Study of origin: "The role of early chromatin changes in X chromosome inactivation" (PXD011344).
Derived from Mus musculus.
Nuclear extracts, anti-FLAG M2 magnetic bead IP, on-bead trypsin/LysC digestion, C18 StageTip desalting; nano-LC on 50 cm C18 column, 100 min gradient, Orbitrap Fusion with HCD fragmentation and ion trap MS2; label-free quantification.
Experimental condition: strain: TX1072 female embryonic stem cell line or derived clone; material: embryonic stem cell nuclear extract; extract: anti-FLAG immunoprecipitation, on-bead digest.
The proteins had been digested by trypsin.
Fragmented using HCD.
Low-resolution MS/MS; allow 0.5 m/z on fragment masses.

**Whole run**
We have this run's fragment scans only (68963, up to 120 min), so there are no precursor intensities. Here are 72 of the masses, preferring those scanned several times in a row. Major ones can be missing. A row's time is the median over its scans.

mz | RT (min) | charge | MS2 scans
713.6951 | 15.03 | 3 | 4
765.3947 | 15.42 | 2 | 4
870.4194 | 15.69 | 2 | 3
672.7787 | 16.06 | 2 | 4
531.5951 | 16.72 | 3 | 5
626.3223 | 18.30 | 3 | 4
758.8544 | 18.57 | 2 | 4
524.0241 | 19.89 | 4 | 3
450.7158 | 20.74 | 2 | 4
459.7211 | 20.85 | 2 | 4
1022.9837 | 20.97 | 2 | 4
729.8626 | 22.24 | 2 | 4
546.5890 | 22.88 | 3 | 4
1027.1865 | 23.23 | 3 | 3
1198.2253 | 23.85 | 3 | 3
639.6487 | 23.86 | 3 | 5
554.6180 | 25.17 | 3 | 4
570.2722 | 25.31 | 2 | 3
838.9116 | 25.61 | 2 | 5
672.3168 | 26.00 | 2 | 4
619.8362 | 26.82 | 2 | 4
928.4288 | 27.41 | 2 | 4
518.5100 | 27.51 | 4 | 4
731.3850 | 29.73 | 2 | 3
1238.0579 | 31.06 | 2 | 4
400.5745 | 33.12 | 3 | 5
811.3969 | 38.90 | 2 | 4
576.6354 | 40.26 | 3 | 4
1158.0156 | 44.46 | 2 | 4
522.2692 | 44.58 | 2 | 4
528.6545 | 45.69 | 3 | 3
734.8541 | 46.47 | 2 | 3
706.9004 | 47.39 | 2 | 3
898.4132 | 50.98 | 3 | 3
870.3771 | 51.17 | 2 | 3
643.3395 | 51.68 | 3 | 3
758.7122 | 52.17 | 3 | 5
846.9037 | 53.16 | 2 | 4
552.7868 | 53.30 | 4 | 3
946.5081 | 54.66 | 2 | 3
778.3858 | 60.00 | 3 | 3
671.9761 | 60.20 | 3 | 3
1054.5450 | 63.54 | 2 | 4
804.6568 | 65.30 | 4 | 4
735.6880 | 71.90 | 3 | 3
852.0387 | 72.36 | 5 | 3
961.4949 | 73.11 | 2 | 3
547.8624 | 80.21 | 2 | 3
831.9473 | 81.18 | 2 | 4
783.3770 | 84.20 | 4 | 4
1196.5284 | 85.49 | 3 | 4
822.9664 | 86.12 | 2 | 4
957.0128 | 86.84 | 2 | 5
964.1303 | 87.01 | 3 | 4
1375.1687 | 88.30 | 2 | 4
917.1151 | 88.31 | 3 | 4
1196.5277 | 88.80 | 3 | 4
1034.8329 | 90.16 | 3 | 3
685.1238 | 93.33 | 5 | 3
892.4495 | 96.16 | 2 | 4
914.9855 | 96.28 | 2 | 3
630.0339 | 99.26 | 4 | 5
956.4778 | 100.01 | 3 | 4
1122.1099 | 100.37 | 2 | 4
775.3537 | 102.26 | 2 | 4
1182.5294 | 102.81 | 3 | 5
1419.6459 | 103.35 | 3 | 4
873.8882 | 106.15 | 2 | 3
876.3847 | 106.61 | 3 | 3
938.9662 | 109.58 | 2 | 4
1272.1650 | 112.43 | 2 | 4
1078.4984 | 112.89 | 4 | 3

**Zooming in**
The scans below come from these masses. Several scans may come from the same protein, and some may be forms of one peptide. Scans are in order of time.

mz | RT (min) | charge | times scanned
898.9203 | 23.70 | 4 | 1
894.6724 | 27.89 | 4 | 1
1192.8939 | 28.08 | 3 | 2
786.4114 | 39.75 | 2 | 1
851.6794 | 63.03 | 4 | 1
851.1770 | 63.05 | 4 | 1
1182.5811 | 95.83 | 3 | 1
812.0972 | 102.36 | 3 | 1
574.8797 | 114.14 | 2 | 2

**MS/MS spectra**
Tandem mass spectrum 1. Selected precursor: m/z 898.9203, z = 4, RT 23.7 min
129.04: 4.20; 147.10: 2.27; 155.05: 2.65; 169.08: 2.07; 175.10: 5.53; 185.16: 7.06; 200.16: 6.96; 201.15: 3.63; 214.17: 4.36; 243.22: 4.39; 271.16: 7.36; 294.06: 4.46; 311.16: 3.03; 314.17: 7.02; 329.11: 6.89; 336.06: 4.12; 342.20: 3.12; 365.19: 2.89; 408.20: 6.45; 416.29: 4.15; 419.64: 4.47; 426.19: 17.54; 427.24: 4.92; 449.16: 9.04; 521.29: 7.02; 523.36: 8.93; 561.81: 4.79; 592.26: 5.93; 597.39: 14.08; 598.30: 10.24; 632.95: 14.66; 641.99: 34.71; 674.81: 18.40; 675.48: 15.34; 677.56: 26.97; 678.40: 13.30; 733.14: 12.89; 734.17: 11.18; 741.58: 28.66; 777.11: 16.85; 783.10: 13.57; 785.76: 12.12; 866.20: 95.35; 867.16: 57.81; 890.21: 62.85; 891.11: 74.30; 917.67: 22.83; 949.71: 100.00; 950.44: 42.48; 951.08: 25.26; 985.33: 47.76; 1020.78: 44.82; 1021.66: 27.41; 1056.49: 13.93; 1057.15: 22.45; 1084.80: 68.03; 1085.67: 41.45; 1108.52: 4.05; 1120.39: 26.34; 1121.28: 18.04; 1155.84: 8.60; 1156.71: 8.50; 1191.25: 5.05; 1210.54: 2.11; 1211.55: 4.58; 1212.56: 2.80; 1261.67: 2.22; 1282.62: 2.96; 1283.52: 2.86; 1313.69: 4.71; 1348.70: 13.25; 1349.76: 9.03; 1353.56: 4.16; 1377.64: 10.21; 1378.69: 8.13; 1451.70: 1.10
Proposed peptide: SSGPPPPSGSSGSEAAAGAAAPASQ[Deamidated]HPATGTGAVQTEAM[Oxidation]K 60%; SSGPPPPSGSSGSEAAAGAAAPASQHPATGTGAVQTEAM[Oxidation]K at M+1 25%; SSGPPPPSGSSGSEAAAGAAAPASQHPATGTGAVQ[Deamidated]TEAM[Oxidation]K 5%
Annotated peaks (first sequence):
294.06 y2+
365.19 y3+
950.44 y9+
1377.64 y14+
866.20 y17++
985.33 y20++
1020.78 y21++
1084.80 y23++
1120.39 y24++
1155.84 y25++
175.10 b2+
329.11 b4+
426.19 b5+
523.36 b6+
1211.55 b14+
1282.62 b15+
641.99 b15++
1353.56 b16+
677.56 b16++
777.11 b19++
129.04 y1-H2O+
214.17 b3-H2O+
311.16 b4-H2O+
408.20 b5-H2O+
592.26 a7+
741.58 b18++ or y24-H2O+++
1056.49 y22++ or y35+++
427.24 b5+ isotope
1212.56 b14+ isotope
1283.52 b15+ isotope
1378.69 y14+ isotope

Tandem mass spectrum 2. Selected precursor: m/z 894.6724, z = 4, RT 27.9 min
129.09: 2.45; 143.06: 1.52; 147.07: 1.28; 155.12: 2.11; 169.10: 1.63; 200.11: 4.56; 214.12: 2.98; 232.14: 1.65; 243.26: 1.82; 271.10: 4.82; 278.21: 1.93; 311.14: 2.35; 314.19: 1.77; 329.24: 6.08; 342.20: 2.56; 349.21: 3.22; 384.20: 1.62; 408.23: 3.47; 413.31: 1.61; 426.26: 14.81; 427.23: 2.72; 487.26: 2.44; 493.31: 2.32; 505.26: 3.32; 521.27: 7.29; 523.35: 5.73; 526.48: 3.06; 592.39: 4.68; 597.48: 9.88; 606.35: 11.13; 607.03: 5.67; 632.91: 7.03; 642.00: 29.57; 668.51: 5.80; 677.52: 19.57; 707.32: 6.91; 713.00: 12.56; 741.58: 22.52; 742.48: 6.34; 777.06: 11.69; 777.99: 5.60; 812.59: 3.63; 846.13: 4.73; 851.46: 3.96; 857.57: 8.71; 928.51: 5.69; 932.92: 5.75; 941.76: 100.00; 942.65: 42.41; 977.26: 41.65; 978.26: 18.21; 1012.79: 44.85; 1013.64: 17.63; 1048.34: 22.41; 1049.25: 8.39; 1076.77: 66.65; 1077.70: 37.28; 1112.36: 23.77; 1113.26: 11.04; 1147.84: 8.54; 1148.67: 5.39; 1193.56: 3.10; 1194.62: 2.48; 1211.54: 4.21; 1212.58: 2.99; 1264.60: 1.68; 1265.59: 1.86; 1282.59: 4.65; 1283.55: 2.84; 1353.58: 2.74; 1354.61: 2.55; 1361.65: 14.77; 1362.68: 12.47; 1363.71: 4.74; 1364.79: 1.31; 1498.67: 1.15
Proposed peptide: SSGPPPPSGSSGSEAAAGAAAPASQHPATGTGAVQTEAMK 99%
Annotated peaks:
278.21 y2+
349.21 y3+
597.48 y12++
632.91 y13++
1361.65 y14+
857.57 y17++
941.76 y19++
977.26 y20++
1012.79 y21++
1048.34 y22++
1076.77 y23++
1112.36 y24++
232.14 b3+
329.24 b4+
426.26 b5+
523.35 b6+
851.46 b10+
1211.54 b14+
606.35 b14++
1282.59 b15+
642.00 b15++
1353.58 b16+
677.52 b16++
713.00 b17++
777.06 b19++
812.59 b20++
129.09 y1-H2O+
214.12 b3-H2O+
311.14 b4-H2O+
408.23 b5-H2O+
505.26 b6-H2O+
1147.84 y25++ or b27-H2O++
427.23 b5+ isotope
1212.58 b14+ isotope
1283.55 b15+ isotope
1354.61 b16+ isotope
1362.68 y14+ isotope

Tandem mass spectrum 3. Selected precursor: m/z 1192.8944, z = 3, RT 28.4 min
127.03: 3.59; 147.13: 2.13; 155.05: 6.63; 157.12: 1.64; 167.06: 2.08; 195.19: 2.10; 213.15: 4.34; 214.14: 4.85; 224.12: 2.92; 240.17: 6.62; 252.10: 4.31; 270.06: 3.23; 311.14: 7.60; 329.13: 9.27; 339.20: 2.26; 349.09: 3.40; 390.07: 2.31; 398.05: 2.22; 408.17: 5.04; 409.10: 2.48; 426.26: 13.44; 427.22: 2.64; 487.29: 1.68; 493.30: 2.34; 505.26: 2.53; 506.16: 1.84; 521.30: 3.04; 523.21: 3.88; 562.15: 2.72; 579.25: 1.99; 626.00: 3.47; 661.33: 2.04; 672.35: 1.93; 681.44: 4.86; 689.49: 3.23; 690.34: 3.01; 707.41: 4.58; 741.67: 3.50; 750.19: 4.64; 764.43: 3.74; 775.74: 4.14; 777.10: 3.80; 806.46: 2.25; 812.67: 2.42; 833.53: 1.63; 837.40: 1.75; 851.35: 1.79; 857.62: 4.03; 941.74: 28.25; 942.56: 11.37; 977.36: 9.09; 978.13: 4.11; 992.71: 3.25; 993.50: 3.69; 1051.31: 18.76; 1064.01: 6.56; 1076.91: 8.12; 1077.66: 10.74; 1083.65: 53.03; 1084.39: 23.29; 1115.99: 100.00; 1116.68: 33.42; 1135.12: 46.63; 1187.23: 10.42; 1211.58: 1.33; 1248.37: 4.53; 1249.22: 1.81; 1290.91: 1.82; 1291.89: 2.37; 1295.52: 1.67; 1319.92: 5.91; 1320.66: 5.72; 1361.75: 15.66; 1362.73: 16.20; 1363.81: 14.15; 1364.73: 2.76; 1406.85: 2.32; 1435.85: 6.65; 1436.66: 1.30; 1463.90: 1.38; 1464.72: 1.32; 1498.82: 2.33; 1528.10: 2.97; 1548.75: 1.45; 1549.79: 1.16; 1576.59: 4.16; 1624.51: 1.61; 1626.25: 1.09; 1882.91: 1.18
Relative to scan 2, the neutral mass is about 1.00 Da heavier. The peaks in common include that scan's b4+, b5+, b6+, b14+, b20++, y3+, y14+ and y23++.
Proposed peptide: SSGPPPPSGSSGSEAAAGAAAPASQ[Deamidated]HPATGTGAVQTEAMK 50%; SSGPPPPSGSSGSEAAAGAAAPASQHPATGTGAVQTEAMK at M+1 40%
Either deamidation, or the instrument picked a heavier isotope.
Annotated peaks (first sequence):
349.09 y3+
806.46 y7+
1361.75 y14+
681.44 y14++
1498.82 y15+
1882.91 y19+
1076.91 y23++
1248.37 y27++
1291.89 y28++
1576.59 y35++
1051.31 y35+++
1083.65 y36+++
1115.99 y37+++
1135.12 y38+++
329.13 b4+
426.26 b5+
523.21 b6+
764.43 b9+
1211.58 b14+
812.67 b20++
214.14 b3-H2O+
311.14 b4-H2O+
408.17 b5-H2O+
505.26 b6-H2O+
977.36 y20++ or b12-H2O+
1187.23 prec-H2O+++
427.22 b5+ isotope
1362.73 y14+ isotope

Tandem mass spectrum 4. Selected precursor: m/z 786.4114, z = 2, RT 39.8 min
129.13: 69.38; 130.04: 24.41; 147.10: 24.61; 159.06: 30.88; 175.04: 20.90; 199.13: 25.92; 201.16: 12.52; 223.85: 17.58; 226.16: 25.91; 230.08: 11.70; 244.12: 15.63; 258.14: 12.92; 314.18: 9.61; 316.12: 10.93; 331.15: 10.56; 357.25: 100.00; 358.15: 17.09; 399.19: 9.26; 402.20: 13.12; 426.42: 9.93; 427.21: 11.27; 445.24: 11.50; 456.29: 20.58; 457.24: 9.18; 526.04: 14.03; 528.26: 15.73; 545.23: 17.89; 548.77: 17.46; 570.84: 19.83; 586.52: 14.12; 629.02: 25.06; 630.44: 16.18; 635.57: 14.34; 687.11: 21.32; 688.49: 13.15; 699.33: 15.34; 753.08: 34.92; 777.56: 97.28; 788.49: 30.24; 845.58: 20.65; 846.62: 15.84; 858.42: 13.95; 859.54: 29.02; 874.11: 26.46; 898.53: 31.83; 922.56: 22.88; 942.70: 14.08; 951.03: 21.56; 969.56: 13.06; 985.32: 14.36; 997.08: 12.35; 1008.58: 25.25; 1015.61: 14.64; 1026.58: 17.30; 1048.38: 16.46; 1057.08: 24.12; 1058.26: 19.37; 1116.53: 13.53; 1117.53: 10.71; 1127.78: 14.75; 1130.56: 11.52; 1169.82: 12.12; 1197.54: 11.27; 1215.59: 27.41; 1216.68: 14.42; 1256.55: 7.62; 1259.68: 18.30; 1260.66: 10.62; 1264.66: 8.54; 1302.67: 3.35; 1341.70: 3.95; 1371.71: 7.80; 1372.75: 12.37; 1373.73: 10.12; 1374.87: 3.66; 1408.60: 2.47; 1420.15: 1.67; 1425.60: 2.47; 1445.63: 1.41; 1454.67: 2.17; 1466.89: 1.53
Proposed peptide: EADETKLAEEVPLK 99%
Annotated peaks:
147.10 y1+
357.25 y3+
456.29 y4+
898.53 y8+
1026.58 y9+
1127.78 y10+
1256.55 y11+
629.02 y11++
1371.71 y12+
201.16 b2+
316.12 b3+
445.24 b4+
858.42 b8+
1116.53 b10+
1215.59 b11+
129.13 y1-H2O+
1008.58 y9-H2O+
427.21 b4-H2O+
528.26 b5-H2O+
1197.54 b11-H2O+
1408.60 b13-NH3+
777.56 prec-H2O++
358.15 y3+ isotope
1117.53 b10+ isotope
1216.68 b11+ isotope

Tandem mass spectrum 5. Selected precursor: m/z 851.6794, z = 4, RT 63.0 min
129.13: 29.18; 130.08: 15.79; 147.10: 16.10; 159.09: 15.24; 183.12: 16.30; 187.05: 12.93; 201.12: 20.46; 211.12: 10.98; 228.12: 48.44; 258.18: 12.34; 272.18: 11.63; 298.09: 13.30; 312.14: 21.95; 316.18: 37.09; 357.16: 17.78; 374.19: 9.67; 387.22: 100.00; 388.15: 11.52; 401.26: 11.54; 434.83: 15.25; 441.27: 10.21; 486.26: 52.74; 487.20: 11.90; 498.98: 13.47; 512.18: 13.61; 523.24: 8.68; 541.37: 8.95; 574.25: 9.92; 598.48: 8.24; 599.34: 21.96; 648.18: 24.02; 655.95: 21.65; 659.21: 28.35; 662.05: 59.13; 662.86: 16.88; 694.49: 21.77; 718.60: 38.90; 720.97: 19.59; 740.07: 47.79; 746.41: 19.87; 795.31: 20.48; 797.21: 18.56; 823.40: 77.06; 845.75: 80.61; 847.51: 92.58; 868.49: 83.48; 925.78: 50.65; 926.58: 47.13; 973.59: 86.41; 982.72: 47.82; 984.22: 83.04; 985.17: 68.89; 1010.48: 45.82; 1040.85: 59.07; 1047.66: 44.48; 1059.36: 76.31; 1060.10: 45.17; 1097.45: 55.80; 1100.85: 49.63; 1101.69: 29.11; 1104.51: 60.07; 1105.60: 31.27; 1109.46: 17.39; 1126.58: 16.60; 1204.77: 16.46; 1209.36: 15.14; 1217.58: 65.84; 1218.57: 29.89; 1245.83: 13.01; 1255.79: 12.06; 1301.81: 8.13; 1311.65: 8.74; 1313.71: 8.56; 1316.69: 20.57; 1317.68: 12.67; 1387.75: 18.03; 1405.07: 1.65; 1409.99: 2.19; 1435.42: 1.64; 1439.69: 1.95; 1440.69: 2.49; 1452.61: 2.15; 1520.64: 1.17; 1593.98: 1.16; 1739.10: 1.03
Proposed peptide: LNEQYEHASIHLWDLLEGKEKPVCGTTYK at M+2 95%
Annotated peaks:
147.10 y1+
512.18 y4+
868.49 y8+
434.83 y8++
498.98 y9++
655.95 y12++
1439.69 y13+
984.22 y17++
1040.85 y18++
1109.46 y19++
740.07 y19+++
1209.36 y21++
228.12 b2+
357.16 b3+
648.18 b5+
662.05 b11++
718.60 b12++
925.78 b15++
845.75 b21+++
129.13 y1-H2O+
211.12 b2-NH3+
159.09 Imm-W

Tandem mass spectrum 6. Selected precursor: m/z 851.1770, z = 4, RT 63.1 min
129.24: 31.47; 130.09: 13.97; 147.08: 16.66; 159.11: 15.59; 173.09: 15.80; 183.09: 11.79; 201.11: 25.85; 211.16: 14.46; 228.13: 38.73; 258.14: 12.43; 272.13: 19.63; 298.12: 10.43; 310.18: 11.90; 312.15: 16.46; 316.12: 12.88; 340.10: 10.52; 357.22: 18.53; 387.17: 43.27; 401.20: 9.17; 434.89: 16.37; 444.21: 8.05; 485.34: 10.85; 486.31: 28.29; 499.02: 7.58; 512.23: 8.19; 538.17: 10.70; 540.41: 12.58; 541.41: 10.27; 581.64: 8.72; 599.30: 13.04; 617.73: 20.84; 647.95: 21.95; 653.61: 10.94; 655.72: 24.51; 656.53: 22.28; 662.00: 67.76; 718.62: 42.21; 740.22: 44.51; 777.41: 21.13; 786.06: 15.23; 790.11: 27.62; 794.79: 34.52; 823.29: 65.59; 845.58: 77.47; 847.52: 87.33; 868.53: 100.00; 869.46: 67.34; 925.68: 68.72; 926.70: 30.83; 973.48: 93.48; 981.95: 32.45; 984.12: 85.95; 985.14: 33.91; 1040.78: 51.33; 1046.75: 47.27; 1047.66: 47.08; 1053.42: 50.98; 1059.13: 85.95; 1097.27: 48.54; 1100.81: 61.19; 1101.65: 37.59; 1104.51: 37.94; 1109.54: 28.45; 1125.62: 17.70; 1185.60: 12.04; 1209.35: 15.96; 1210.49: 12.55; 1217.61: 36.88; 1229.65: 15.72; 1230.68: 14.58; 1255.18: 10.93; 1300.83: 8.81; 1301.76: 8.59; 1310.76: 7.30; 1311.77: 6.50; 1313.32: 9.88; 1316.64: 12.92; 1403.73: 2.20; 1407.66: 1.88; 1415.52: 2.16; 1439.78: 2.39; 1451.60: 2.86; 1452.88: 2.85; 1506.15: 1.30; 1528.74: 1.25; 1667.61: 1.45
Proposed peptide: LNEQYEHASIHLWDLLEGKEKPVCGTTYK 99%
Annotated peaks:
147.08 y1+
310.18 y2+
512.23 y4+
868.53 y8+
434.89 y8++
499.02 y9++
1125.62 y10+
1310.76 y12+
1439.78 y13+
984.12 y17++
1040.78 y18++
1109.54 y19++
1209.35 y21++
1313.32 y23++
1059.13 y27+++
1097.27 y28+++
228.13 b2+
357.22 b3+
485.34 b4+
1185.60 b10+
662.00 b11++
718.62 b12++
925.68 b15++
981.95 b16++
1046.75 b17++
845.58 b21+++
1316.64 b22++
129.24 y1-H2O+
211.16 b2-NH3+
340.10 b3-NH3+
159.11 Imm-W
869.46 y8+ isotope
1311.77 y12+ isotope

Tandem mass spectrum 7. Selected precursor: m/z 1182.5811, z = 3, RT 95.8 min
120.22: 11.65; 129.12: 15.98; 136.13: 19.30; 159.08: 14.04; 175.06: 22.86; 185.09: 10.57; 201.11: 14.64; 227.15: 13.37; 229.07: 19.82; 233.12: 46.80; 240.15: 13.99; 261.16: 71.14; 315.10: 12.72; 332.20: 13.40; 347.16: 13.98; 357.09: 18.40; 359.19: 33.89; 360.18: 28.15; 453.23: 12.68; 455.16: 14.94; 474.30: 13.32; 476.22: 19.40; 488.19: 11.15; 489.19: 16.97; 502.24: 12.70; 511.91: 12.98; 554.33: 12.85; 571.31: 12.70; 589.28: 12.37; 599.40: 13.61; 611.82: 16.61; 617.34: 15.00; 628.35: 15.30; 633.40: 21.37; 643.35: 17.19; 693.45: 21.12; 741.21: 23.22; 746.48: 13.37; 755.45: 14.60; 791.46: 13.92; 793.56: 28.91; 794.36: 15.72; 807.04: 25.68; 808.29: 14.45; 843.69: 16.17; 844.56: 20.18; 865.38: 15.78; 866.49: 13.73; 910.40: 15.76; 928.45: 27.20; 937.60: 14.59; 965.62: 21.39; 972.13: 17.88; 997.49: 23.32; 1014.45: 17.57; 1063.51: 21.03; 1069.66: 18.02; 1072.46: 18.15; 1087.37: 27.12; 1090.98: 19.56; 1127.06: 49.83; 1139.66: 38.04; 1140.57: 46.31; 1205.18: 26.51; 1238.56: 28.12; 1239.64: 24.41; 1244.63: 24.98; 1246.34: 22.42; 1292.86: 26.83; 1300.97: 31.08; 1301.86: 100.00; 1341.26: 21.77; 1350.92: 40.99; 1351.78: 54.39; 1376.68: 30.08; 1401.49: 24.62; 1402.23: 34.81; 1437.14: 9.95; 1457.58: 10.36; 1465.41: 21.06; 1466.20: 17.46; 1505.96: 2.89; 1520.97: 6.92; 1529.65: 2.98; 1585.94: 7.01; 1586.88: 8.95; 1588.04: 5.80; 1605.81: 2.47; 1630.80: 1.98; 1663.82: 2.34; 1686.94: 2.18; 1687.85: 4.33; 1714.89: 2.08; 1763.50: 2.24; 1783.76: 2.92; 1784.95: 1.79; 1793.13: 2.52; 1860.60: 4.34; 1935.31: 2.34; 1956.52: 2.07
Proposed peptide: FLVEQGATVNQADNEGWTPLHVAASCGYLDIAR 98%
Annotated peaks:
175.06 y1+
359.19 y3+
474.30 y4+
910.40 y8+
997.49 y9+
1139.66 y11+
1238.56 y12+
793.56 y15++
1686.94 y16+
965.62 y18++
1087.37 y20++
1300.97 y24++
1350.92 y25++
1401.49 y26++
1437.14 y27++
1465.41 y28++
1529.65 y29++
261.16 b2+
489.19 b4+
617.34 b5+
229.07 y2-NH3+
972.13 b18-H2O++
233.12 a2+
332.20 a3+
589.28 a5+
136.13 Imm-Y
159.08 Imm-W

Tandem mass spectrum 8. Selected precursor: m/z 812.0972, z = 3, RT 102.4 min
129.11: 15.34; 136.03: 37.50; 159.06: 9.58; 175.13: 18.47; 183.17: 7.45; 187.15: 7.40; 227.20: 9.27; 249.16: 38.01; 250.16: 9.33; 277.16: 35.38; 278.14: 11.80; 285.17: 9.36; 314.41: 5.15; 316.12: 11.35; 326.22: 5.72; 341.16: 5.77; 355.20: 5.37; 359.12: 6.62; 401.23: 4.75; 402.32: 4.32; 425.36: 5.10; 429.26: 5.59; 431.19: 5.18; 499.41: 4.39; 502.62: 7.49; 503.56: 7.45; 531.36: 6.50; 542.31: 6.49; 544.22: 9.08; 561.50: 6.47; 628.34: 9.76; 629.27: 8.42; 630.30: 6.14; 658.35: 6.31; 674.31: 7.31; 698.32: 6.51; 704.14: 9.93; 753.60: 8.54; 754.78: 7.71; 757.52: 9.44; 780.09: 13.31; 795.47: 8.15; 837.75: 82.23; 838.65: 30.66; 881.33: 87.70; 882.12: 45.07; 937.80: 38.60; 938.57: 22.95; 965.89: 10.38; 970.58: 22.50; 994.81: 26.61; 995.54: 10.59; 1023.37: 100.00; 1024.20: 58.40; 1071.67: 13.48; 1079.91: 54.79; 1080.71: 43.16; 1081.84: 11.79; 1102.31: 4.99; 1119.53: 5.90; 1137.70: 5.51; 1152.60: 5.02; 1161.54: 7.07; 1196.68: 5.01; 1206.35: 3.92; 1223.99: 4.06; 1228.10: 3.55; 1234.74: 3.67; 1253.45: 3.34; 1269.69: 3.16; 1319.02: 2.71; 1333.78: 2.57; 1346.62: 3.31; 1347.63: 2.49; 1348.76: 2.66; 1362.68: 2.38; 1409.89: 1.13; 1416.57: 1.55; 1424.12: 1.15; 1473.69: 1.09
Proposed peptide: LYIGNLSPAVTADDLRQLFGDR 99%
Annotated peaks:
175.13 y1+
1119.53 y9+
1234.74 y10+
704.14 y12++
753.60 y13++
837.75 y15++
881.33 y16++
937.80 y17++
994.81 y18++
1023.37 y19++
1079.91 y20++
277.16 b2+
561.50 b5+
674.31 b6+
658.35 b13++
780.09 y14-H2O++
429.26 b4-H2O+
544.22 b5-NH3+
249.16 a2+
136.03 Imm-Y

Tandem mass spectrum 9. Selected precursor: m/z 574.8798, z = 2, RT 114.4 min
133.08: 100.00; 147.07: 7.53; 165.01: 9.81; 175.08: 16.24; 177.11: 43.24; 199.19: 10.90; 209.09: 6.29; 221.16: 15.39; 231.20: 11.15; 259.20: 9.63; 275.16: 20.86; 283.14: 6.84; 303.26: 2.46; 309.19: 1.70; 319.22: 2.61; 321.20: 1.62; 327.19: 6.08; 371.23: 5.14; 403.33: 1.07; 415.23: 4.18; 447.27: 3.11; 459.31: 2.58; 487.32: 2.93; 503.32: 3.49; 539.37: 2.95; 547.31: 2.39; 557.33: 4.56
Proposed peptide: VVGALLHALKK 90%
Annotated peaks:
147.07 y1+
275.16 y2+
459.31 y4+
447.27 y8++
199.19 b2+
327.19 b4+
371.23 y3-NH3+
309.19 b4-H2O+

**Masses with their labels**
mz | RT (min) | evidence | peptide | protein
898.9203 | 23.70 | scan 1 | SSGPPPPSGSSGSEAAAGAAAPASQ[Deamidated]HPATGTGAVQTEAM[Oxidation]K (modification uncertain) | Caprin1
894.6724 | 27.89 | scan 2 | SSGPPPPSGSSGSEAAAGAAAPASQHPATGTGAVQTEAMK | Caprin1
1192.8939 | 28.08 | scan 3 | SSGPPPPSGSSGSEAAAGAAAPASQ[Deamidated]HPATGTGAVQTEAMK (uncertain) | Caprin1
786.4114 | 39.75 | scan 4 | EADETKLAEEVPLK | Igf2bp2
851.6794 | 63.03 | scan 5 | LNEQYEHASIHLWDLLEGKEKPVCGTTYK at M+2 | Caprin1
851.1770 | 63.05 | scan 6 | LNEQYEHASIHLWDLLEGKEKPVCGTTYK | Caprin1
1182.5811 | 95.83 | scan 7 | FLVEQGATVNQADNEGWTPLHVAASCGYLDIAR | Ppp1r12c
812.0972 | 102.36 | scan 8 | LYIGNLSPAVTADDLRQLFGDR | Igf2bp2
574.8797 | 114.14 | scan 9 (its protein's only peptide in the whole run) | VVGALLHALKK | Epb42 (rests on one peptide)

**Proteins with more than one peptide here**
- Scans 1, 2, 3, 5 and 6: 2 peptides of Caprin-1 (Caprin1, Q60865). These scans cover residues 14-53 and 201-229 of its 707 residues.
- Scans 4 and 8: 2 peptides of Insulin-like growth factor 2 mRNA-binding protein 2 (Igf2bp2, Q5SF07). These scans cover residues 5-26 and 258-271 of its 592 residues.